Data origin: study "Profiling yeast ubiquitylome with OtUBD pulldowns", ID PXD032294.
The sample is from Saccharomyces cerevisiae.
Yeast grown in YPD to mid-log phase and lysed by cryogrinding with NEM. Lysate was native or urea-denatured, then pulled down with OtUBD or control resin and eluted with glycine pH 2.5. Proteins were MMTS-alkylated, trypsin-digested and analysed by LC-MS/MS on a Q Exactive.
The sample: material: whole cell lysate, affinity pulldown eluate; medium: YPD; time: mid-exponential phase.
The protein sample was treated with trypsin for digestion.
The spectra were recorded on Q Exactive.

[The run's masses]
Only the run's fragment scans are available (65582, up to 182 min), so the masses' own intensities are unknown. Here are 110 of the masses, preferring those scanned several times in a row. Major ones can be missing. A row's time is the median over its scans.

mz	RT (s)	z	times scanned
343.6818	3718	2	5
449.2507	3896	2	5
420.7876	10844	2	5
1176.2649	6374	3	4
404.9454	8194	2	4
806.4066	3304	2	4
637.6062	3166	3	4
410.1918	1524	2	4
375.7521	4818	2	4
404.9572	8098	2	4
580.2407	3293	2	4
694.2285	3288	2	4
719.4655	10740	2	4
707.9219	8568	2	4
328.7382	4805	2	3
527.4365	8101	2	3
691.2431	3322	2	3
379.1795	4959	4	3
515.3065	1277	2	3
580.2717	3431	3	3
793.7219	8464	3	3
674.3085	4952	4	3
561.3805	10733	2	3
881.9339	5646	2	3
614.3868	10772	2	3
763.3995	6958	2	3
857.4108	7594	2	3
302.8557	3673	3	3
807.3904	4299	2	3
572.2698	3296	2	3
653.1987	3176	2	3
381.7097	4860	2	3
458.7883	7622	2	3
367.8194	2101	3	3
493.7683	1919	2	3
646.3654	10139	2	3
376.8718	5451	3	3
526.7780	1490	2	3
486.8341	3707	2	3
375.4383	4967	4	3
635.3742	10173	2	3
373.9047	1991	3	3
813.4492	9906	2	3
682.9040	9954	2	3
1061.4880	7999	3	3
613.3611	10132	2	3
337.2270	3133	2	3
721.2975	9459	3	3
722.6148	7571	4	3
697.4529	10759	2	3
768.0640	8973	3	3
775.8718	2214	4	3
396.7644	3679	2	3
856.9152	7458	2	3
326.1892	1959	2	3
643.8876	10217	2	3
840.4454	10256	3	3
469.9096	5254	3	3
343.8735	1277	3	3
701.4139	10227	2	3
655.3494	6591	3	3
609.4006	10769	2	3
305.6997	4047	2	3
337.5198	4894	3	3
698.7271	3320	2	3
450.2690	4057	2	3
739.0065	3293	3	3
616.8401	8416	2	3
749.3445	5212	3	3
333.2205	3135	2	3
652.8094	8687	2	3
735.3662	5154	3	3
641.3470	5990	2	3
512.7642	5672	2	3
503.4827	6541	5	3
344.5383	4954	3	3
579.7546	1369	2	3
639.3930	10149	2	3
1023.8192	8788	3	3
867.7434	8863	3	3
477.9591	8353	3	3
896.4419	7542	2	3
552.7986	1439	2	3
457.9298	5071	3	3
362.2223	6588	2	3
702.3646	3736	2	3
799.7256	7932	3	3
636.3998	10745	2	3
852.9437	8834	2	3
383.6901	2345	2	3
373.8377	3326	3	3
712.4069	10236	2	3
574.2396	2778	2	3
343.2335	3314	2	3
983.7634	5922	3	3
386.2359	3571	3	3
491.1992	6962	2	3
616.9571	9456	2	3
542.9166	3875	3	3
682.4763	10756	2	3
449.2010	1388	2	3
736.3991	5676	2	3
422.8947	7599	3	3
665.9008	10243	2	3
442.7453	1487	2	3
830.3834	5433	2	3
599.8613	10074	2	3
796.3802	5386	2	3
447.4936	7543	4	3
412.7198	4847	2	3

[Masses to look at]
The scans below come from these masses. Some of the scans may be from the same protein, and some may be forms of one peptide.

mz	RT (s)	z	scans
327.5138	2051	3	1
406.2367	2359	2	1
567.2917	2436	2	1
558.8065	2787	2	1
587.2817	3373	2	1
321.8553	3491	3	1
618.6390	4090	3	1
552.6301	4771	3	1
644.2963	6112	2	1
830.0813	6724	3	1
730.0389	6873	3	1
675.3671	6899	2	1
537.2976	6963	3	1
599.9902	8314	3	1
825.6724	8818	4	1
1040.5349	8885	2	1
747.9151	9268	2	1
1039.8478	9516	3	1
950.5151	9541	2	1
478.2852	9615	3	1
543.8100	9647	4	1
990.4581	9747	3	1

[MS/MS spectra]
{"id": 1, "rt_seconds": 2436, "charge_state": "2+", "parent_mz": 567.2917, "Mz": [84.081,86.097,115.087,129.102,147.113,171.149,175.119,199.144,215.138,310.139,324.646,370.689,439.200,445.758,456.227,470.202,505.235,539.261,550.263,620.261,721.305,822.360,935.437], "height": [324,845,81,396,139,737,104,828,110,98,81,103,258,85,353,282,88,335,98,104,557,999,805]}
Ion assignments:
175.119	y1+
505.235	y4+
620.261	y5+
721.305	y6+
822.360	y7+
935.437	y8+
199.144	b2+
171.149	a2+
215.138	int(IT)
86.097	immonium L/I
Putative peptide: VVITTDESNR [very high]
Source protein: Acetyl-coenzyme A synthetase 1 (ACS1, Q01574)

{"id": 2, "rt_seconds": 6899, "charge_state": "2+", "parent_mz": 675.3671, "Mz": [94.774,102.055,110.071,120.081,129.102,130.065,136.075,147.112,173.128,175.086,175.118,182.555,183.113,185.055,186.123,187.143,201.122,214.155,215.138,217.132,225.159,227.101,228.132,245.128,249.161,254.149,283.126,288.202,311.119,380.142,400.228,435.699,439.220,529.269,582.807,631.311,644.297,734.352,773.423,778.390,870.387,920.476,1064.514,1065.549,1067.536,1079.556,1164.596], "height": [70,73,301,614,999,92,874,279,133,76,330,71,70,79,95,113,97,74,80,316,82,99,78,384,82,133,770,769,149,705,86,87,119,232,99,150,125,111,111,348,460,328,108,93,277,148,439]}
Ion assignments:
175.118	y1+
288.202	y2+
773.423	y6+
920.476	y7+
1067.536	y8+
1164.596	y9+
582.807	y9++
186.123	b2+
102.055	immonium E
120.081	immonium F
Putative peptide: GKPFFQELDIR [very high]
Source protein: Sulfite reductase [NADPH] flavoprotein component (MET10, P39692)

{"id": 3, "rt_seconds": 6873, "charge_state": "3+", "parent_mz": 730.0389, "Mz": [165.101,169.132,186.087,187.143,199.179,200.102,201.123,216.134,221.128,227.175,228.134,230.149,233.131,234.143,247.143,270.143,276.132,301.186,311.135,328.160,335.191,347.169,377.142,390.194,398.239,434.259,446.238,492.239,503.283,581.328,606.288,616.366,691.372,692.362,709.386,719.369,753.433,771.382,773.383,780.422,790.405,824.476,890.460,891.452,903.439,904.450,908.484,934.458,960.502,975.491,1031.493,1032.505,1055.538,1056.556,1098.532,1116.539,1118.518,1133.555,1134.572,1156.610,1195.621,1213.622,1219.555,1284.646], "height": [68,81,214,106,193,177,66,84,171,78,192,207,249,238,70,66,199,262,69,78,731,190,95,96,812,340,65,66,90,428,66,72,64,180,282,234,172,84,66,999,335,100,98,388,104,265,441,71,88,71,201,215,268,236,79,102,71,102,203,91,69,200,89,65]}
Ion assignments:
234.143	y2+
335.191	y3+
434.259	y4+
581.328	y5+
709.386	y6+
780.422	y7+
908.484	y8+
1055.538	y9+
1213.622	y11+
1284.646	y12+
230.149	b2+
492.239	b4+
606.288	b5+
719.369	b6+
790.405	b7+
904.450	b8+
975.491	b9+
1032.505	b10+
1133.555	b11+
216.134	y2-H2O+
691.372	y6-H2O+
692.362	y6-NH3+
890.460	y8-H2O+
891.452	y8-NH3+
773.383	b7-NH3+
1116.539	b11-NH3+
186.087	int(AN)
200.102	int(QA)
201.123	int(VT)
228.134	int(NL)
247.143	int(FV)
276.132	int(FQ)
328.160	int(QAQ)
347.169	int(FQA)
377.142	int(FDN)
446.238	int(AQFV)
Putative peptide: TKFDNLANAGTFQAQFVTSK [very high]
Source protein: Sulfite reductase [NADPH] flavoprotein component (MET10, P39692)

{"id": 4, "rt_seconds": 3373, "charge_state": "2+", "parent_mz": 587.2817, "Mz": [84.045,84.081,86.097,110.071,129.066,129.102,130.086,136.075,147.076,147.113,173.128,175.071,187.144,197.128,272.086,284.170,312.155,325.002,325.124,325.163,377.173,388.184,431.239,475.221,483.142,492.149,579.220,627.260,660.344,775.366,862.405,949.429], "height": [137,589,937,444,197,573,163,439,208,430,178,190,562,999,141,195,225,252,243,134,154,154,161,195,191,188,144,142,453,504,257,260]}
Ion assignments:
147.113	y1+
284.170	y2+
431.239	y3+
660.344	y5+
775.366	y6+
388.184	y6++
862.405	y7+
949.429	y8+
475.221	y8++
312.155	b3+
129.102	y1-H2O+
130.086	y1-NH3+
84.045	a1+
197.128	a2+
147.076	int(SS-CO)
175.071	int(SS)
84.081	immonium K-NH3
86.097	immonium L/I
110.071	immonium H
Putative peptide: [Gln->pyro-Glu]-QISSDTQFHK [very high]
Source protein: Acyl carrier protein, mitochondrial (ACP1, P32463)

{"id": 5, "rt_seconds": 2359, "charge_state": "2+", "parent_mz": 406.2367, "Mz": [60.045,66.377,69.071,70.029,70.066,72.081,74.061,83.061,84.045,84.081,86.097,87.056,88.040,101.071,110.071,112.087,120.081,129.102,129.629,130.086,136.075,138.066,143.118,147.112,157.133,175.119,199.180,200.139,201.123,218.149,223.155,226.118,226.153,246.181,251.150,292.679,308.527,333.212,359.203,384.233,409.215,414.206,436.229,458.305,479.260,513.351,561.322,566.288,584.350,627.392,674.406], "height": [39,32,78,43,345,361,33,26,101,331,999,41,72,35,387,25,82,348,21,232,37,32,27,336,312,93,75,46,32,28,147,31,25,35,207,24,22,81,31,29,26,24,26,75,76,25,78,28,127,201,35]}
Ion assignments:
147.112	y1+
246.181	y2+
333.212	y3+
561.322	y5+
674.406	y6+
251.150	b2+
479.260	b4+
566.288	b5+
129.102	y1-H2O+
130.086	y1-NH3+
223.155	a2+
60.045	immonium S
72.081	immonium V
84.081	immonium K-NH3
86.097	immonium L/I
88.040	immonium D
110.071	immonium H
Putative peptide: HLIDSVK [very high]
Source protein: Acetyl-coenzyme A synthetase 1 (ACS1, Q01574)

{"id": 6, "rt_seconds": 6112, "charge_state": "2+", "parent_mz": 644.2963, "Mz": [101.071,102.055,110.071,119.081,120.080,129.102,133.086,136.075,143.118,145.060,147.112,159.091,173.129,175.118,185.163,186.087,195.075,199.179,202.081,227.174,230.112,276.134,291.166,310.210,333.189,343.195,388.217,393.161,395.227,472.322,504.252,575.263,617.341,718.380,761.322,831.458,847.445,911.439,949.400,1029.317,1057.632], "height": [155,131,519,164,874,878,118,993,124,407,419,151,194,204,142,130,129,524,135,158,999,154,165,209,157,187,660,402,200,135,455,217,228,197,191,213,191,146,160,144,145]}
Ion assignments:
147.112	y1+
333.189	y2+
504.252	y4+
617.341	y5+
911.439	y7+
145.060	b2+
202.081	b3+
129.102	y1-H2O+
847.445	y7-CH4SO+
120.080	immonium F
159.091	immonium W
Putative peptide: SGGSSFM[Oxidation]LGNWK with an M+1 precursor [very high]
Source protein: Heme-responsive zinc finger transcription factor HAP1 (HAP1, P0CE41)

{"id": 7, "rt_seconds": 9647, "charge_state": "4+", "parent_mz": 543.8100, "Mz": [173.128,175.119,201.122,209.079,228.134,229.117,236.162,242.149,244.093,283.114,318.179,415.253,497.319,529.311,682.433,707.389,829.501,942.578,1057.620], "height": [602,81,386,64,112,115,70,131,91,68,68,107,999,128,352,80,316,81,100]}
Ion assignments:
175.119	y1+
497.319	y4+
682.433	y6+
829.501	y7+
415.253	y7++
942.578	y8+
1057.620	y9+
529.311	y9++
707.389	y12++
201.122	b2+
173.128	a2+
228.134	int(NL)
229.117	int(VE)
242.149	int(LQ)
244.093	int(EN)
318.179	int(AFV)
Putative peptide: TVLQAFVENLDIFGKPPKR [high]
Source protein: Sulfite reductase [NADPH] flavoprotein component (MET10, P39692)

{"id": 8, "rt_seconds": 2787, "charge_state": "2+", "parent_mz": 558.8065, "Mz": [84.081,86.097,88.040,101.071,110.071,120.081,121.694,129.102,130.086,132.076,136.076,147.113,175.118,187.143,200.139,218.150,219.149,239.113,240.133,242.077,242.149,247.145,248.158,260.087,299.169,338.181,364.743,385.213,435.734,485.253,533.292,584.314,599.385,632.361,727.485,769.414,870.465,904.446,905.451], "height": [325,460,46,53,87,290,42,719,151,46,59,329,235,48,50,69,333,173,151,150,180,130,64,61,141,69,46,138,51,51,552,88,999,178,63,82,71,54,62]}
Ion assignments:
147.113	y1+
248.158	y2+
533.292	y5+
632.361	y6+
769.414	y7+
385.213	y7++
870.465	y8+
435.734	y8++
247.145	b2+
485.253	b4+
584.314	b5+
129.102	y1-H2O+
130.086	y1-NH3+
219.149	a2+
338.181	int(VTH)
84.081	immonium K-NH3
110.071	immonium H
120.081	immonium F
Putative peptide: FVTHVPSTTK [very high]
Source protein: Sulfite reductase [NADPH] flavoprotein component (MET10, P39692)

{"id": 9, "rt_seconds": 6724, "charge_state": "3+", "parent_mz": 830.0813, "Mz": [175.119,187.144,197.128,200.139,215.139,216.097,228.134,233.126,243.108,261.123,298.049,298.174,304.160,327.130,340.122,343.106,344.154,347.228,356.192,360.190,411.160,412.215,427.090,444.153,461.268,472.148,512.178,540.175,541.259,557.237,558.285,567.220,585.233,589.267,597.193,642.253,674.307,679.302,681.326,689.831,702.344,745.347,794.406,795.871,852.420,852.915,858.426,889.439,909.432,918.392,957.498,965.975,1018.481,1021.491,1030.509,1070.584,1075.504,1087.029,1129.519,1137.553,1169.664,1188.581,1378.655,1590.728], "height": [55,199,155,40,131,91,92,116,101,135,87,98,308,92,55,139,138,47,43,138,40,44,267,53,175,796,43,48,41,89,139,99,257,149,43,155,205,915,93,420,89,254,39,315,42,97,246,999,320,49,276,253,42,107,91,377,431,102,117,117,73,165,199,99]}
Ion assignments:
347.228	y3+
461.268	y4+
794.406	y7+
1378.655	y12+
689.831	y12++
1590.728	y14+
795.871	y14++
852.420	y15++
909.432	y16++
965.975	y17++
1087.029	y19++
1137.553	y20++
215.139	b2+
558.285	b5+
681.326	y12-NH3++
1021.491	y18-NH3++
197.128	b2-H2O+
298.174	b3-H2O+
412.215	b4-H2O+
541.259	b5-NH3+
187.144	a2+
344.154	int(TNQ)
356.192	int(NQI)
Putative peptide: ITTNQINLPDPSRDEAFDNSIK [high]
Source protein: Heme-responsive zinc finger transcription factor HAP1 (HAP1, P0CE41)

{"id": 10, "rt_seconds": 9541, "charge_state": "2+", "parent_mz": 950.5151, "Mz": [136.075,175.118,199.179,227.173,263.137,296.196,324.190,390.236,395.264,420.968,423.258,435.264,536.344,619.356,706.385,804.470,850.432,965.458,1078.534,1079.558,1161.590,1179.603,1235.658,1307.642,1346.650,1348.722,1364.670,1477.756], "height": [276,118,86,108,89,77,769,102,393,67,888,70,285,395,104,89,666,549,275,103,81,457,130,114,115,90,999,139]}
Ion assignments:
175.118	y1+
435.264	y3+
619.356	y5+
706.385	y6+
850.432	y8+
965.458	y9+
1078.534	y10+
1179.603	y11+
1307.642	y12+
1364.670	y13+
1477.756	y14+
324.190	b3+
423.258	b4+
536.344	b5+
1161.590	y11-H2O+
1346.650	y13-H2O+
804.470	b8-H2O+
296.196	a3+
395.264	a4+
Putative peptide: [Gln->pyro-Glu]-QIVVIGQTLDGSSPSFLR [very high]
Source protein: Sulfite reductase [NADPH] flavoprotein component (MET10, P39692)

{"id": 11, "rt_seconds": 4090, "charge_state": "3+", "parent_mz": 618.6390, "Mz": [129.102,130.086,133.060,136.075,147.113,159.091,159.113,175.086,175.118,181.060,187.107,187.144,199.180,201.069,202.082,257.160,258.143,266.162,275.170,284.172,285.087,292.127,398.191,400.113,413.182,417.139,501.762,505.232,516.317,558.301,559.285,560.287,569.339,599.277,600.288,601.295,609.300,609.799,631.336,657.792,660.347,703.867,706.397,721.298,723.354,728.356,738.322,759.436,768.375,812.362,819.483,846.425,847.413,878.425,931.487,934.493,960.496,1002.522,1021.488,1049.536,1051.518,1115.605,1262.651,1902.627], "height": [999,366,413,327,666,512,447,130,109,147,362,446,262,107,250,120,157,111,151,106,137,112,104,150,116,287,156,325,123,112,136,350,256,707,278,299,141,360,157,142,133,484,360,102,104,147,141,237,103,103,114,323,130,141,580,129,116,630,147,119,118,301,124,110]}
Ion assignments:
147.113	y1+
275.170	y2+
516.317	y4+
631.336	y5+
759.436	y6+
931.487	y8+
1002.522	y9+
501.762	y9++
1115.605	y10+
558.301	y10++
1262.651	y11+
660.347	y12++
703.867	y13++
187.107	b2+
129.102	y1-H2O+
130.086	y1-NH3+
257.160	y2-H2O+
258.143	y2-NH3+
768.375	y14-H2O++
721.298	b7-H2O+
159.113	a2+
292.127	int(SGF)
Putative peptide: VSNM[Oxidation]SGFLAGDKDQLQK [very high]
Source protein: Heme-responsive zinc finger transcription factor HAP1 (HAP1, P0CE41)

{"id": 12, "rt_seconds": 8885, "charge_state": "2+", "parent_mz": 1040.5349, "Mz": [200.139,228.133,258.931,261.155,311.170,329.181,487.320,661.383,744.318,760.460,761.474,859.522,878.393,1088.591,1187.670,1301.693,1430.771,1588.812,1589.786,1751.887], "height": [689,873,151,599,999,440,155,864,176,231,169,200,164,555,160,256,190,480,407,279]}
Ion assignments:
261.155	y2+
487.320	y4+
661.383	y6+
760.460	y7+
859.522	y8+
1088.591	y10+
1187.670	y11+
1301.693	y12+
1430.771	y13+
1588.812	y15+
1751.887	y16+
228.133	b2+
329.181	b3+
311.170	b3-H2O+
200.139	a2+
Putative peptide: NLTYGTENVNDVVSSLINK [very high]
Source protein: Heme-responsive zinc finger transcription factor HAP1 (HAP1, P0CE41)

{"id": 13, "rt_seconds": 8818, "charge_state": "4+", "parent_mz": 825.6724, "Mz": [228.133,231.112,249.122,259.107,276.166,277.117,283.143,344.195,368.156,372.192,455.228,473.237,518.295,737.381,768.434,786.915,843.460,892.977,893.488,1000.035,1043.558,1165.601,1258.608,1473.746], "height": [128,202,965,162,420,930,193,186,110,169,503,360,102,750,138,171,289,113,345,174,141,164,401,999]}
Ion assignments:
276.166	y2+
518.295	y4+
768.434	y6+
1473.746	y12+
737.381	y12++
786.915	y13++
843.460	y14++
1000.035	y17++
1043.558	y18++
277.117	b2+
259.107	b2-H2O+
372.192	b3-H2O+
473.237	b4-H2O+
249.122	a2+
228.133	int(LN)
Putative peptide: EFLTFYGLNESDVVLVPNKDNHHLLETR [high]
Source protein: Sulfite reductase [NADPH] flavoprotein component (MET10, P39692)

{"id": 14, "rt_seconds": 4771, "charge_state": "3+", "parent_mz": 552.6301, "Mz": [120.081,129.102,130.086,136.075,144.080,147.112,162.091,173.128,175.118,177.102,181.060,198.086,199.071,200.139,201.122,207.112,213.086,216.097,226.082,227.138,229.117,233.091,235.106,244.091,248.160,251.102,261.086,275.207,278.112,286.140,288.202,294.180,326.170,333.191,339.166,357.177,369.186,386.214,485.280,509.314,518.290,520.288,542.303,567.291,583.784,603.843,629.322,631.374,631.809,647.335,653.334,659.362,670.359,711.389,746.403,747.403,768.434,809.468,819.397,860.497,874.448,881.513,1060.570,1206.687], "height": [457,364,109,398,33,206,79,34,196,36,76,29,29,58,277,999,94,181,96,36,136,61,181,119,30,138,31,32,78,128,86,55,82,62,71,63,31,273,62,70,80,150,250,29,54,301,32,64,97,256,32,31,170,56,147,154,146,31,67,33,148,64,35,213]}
Ion assignments:
147.112	y1+
275.207	y2+
631.374	y5+
768.434	y6+
881.513	y7+
1206.687	y10+
603.843	y10++
711.389	y12++
235.106	b2+
129.102	y1-H2O+
130.086	y1-NH3+
659.362	y11-NH3++
207.112	a2+
326.170	int(PDL)
357.177	int(QDL)
120.081	immonium F
Putative peptide: SFSQPDLLHQDLKK [very high]
Source protein: Sulfite reductase [NADPH] flavoprotein component (MET10, P39692)

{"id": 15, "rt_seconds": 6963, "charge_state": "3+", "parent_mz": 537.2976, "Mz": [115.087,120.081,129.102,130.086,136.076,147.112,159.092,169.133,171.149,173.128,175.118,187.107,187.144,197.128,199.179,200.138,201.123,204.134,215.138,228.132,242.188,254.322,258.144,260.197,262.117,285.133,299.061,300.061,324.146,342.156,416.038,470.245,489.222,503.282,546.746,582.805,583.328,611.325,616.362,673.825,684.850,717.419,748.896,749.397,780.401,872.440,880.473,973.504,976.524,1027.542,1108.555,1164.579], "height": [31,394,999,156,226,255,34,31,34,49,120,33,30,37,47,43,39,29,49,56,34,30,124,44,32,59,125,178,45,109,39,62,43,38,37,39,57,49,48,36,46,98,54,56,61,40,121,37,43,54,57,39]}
Ion assignments:
147.112	y1+
503.282	y4+
616.362	y5+
717.419	y6+
880.473	y7+
1027.542	y8+
582.805	y9++
684.850	y11++
748.896	y12++
242.188	b2+
583.328	b5+
611.325	b10++
129.102	y1-H2O+
130.086	y1-NH3+
258.144	y2-H2O+
342.156	int(GFH)
489.222	int(GFHF)
120.081	immonium F
136.076	immonium Y
749.397	y12++ isotope
Putative peptide: IKGFHFYTLNLEK [very high]
Source protein: Methylenetetrahydrofolate reductase 1 (MET12, P46151)

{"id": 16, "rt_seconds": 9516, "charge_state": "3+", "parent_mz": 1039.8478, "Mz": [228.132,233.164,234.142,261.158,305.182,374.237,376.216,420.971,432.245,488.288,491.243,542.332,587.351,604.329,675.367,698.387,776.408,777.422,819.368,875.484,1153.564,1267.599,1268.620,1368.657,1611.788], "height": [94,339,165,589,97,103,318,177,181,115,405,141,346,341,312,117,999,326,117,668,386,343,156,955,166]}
Ion assignments:
234.142	y2+
305.182	y3+
376.216	y4+
491.243	y5+
604.329	y6+
675.367	y7+
776.408	y8+
875.484	y9+
1153.564	y11+
1267.599	y12+
1368.657	y13+
1611.788	y16+
261.158	b2+
374.237	b3+
488.288	b4+
587.351	b5+
698.387	b7-NH3+
233.164	a2+
228.132	int(LN)
Putative peptide: FLLNVGALNYDNATGSVTNDYVTALDAASK [very high]
Source protein: Sulfite reductase [NADPH] flavoprotein component (MET10, P39692)

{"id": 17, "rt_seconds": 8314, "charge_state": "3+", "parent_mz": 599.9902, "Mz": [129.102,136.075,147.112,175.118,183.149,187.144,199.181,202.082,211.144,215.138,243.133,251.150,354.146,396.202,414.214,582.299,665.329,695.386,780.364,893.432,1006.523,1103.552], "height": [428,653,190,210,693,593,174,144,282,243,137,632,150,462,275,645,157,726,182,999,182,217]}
Ion assignments:
147.112	y1+
665.329	y5+
780.364	y6+
893.432	y7+
1006.523	y8+
1103.552	y9+
251.150	b2+
414.214	b3+
582.299	b5+
695.386	b6+
129.102	y1-H2O+
396.202	b3-H2O+
183.149	int(IP-CO)
211.144	int(IP)
136.075	immonium Y
Putative peptide: HLYPAIPILDEQNFK [very high]
Source protein: Heme-responsive zinc finger transcription factor HAP1 (HAP1, P0CE41)

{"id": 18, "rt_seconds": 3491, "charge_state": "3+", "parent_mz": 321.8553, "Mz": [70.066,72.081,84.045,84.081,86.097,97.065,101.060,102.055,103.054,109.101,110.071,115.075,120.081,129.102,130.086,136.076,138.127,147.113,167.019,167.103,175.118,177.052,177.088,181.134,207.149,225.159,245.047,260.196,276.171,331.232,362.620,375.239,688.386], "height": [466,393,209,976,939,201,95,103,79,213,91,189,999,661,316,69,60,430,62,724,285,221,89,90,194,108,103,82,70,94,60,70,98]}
Ion assignments:
147.113	y1+
260.196	y2+
331.232	y3+
688.386	y6+
276.171	b2+
375.239	b3+
129.102	y1-H2O+
130.086	y1-NH3+
72.081	immonium V
84.045	immonium E-H2O
84.081	immonium K-NH3
86.097	immonium L/I
102.055	immonium E
120.081	immonium F
Putative peptide: FKVEEAIK [high]
Source protein: Ribonuclease Z (TRZ1, P36159)

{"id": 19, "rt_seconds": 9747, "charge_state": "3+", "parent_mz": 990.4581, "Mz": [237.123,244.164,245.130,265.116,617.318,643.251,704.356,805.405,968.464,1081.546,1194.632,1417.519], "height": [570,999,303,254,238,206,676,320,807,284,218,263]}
Ion assignments:
244.164	y2+
617.318	y7+
704.356	y8+
805.405	y9+
968.464	y10+
1081.546	y11+
1194.632	y12+
265.116	b2+
1417.519	b12+
237.123	a2+
643.251	int(PVDSED)
Putative peptide: TYYPC[Methylthio]TPVDSEDPLFLLYTSGSTGAPK with an M+1 precursor [high]
Source protein: Acetyl-coenzyme A synthetase 1 (ACS1, Q01574)

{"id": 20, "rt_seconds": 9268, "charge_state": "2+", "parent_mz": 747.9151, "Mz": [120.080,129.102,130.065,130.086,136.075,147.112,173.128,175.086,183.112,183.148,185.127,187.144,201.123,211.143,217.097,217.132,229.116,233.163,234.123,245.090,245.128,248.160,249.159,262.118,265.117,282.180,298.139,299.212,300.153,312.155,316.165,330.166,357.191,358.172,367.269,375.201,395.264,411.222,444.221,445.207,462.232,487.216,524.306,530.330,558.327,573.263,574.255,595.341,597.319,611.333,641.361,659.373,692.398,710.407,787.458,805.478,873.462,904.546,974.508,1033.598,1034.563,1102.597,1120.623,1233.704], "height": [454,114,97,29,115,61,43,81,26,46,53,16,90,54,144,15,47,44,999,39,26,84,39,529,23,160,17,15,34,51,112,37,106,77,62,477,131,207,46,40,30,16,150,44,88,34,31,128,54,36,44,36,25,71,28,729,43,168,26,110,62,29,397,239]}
Ion assignments:
147.112	y1+
248.160	y2+
411.222	y3+
524.306	y4+
595.341	y5+
805.478	y7+
904.546	y8+
1033.598	y9+
1120.623	y10+
1233.704	y11+
262.118	b2+
375.201	b3+
462.232	b4+
129.102	y1-H2O+
130.086	y1-NH3+
245.090	b2-NH3+
357.191	b3-H2O+
358.172	b3-NH3+
444.221	b4-H2O+
445.207	b4-NH3+
573.263	b5-H2O+
234.123	a2+
173.128	int(LS-CO)
183.112	int(LS-H2O)
183.148	int(PL-CO)
185.127	int(LA)
201.123	int(LS)
211.143	int(PL)
229.116	int(EV)
265.117	int(YT)
282.180	int(PLA)
312.155	int(LSE-H2O)
330.166	int(LSE)
395.264	int(PLAL)
558.327	int(PLALY)
659.373	int(PLALYT)
120.080	immonium F
136.075	immonium Y
Putative peptide: NFLSEVPLALYTK [very high]
Source protein: Sulfite reductase [NADPH] flavoprotein component (MET10, P39692)

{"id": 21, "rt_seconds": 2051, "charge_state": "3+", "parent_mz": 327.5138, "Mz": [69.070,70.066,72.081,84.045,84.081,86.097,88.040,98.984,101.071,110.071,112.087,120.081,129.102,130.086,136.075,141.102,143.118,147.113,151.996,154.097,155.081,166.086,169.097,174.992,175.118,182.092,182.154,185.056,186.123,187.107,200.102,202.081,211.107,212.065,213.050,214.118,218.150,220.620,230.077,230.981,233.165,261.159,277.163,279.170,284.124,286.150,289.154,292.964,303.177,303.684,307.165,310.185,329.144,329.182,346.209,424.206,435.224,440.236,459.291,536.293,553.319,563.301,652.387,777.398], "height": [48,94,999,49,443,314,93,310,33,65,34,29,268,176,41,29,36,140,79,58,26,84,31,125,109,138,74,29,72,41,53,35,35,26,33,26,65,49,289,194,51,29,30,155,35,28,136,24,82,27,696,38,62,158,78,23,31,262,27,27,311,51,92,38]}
Ion assignments:
175.118	y1+
303.177	y2+
440.236	y3+
220.620	y3++
553.319	y4+
277.163	y4++
652.387	y5+
329.144	b3+
286.150	y2-NH3+
536.293	y4-NH3+
187.107	a2+
72.081	immonium V
84.045	immonium Q-NH3
86.097	immonium L/I
88.040	immonium D
101.071	immonium Q
110.071	immonium H
112.087	immonium R-NH3
Putative peptide: VDNVLHQR [very high]
Source protein: Transcriptional modulator WTM1 (WTM1, Q12363)

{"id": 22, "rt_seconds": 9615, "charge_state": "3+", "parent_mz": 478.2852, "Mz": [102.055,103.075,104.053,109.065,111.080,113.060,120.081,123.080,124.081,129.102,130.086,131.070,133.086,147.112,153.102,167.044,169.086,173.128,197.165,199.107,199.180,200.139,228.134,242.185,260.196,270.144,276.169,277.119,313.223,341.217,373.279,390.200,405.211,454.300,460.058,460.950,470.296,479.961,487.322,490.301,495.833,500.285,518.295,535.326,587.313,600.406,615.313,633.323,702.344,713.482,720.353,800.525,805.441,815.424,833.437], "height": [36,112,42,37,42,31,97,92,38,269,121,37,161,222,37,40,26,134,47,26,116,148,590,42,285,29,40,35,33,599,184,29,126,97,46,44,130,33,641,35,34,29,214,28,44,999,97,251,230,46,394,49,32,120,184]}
Ion assignments:
147.112	y1+
260.196	y2+
373.279	y3+
487.322	y4+
600.406	y5+
713.482	y6+
800.525	y7+
276.169	b2+
405.211	b3+
518.295	b4+
633.323	b5+
720.353	b6+
833.437	b7+
129.102	y1-H2O+
130.086	y1-NH3+
242.185	y2-H2O+
470.296	y4-NH3+
500.285	b4-H2O+
615.313	b5-H2O+
702.344	b6-H2O+
815.424	b7-H2O+
490.301	a4+
805.441	a7+
200.139	int(IN-CO)
228.134	int(IN)
277.119	int(FE)
341.217	int(LIN)
390.200	int(FEL)
454.300	int(LINL)
102.055	immonium E
120.081	immonium F
Putative peptide: KFELDSLINLLK [very high]
Source protein: Heme-responsive zinc finger transcription factor HAP1 (HAP1, P0CE41)

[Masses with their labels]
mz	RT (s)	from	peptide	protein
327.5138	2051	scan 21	VDNVLHQR	WTM1
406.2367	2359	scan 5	HLIDSVK	ACS1
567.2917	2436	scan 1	VVITTDESNR	ACS1
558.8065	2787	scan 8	FVTHVPSTTK	MET10
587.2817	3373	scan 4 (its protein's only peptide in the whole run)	[Gln->pyro-Glu]-QISSDTQFHK	ACP1 (rests on one peptide)
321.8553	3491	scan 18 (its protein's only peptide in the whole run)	FKVEEAIK	TRZ1 (rests on one peptide)
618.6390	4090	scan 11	VSNM[Oxidation]SGFLAGDKDQLQK	HAP1
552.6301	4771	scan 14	SFSQPDLLHQDLKK	MET10
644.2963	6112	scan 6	SGGSSFM[Oxidation]LGNWK with an M+1 precursor	HAP1
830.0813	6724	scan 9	ITTNQINLPDPSRDEAFDNSIK	HAP1
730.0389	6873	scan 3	TKFDNLANAGTFQAQFVTSK	MET10
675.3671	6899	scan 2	GKPFFQELDIR	MET10
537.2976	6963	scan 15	IKGFHFYTLNLEK	MET12
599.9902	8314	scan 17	HLYPAIPILDEQNFK	HAP1
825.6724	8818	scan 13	EFLTFYGLNESDVVLVPNKDNHHLLETR	MET10
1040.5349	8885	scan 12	NLTYGTENVNDVVSSLINK	HAP1
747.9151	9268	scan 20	NFLSEVPLALYTK	MET10
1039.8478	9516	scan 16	FLLNVGALNYDNATGSVTNDYVTALDAASK	MET10
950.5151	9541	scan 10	[Gln->pyro-Glu]-QIVVIGQTLDGSSPSFLR	MET10
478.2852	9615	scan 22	KFELDSLINLLK	HAP1
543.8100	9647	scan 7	TVLQAFVENLDIFGKPPKR	MET10
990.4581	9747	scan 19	TYYPC[Methylthio]TPVDSEDPLFLLYTSGSTGAPK with an M+1 precursor	ACS1

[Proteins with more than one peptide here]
- Scans 1, 5 and 19: 3 peptides of Acetyl-coenzyme A synthetase 1 (ACS1, Q01574). These scans cover residues 239-248, 302-328 and 706-712 of its 713 residues.
- Scans 2, 3, 7, 8, 10, 13, 14, 16 and 20: 9 peptides of Sulfite reductase [NADPH] flavoprotein component (MET10, P39692). These scans cover residues 45-58, 69-79, 122-151, 291-318, 407-426, 566-578 and 703-749 of its 1035 residues.
- Scans 6, 9, 11, 12, 17 and 22: 6 peptides of Heme-responsive zinc finger transcription factor HAP1 (HAP1, P0CE41). These scans cover residues 491-505, 861-891, 1161-1172, 1176-1192 and 1331-1352 of its 1502 residues.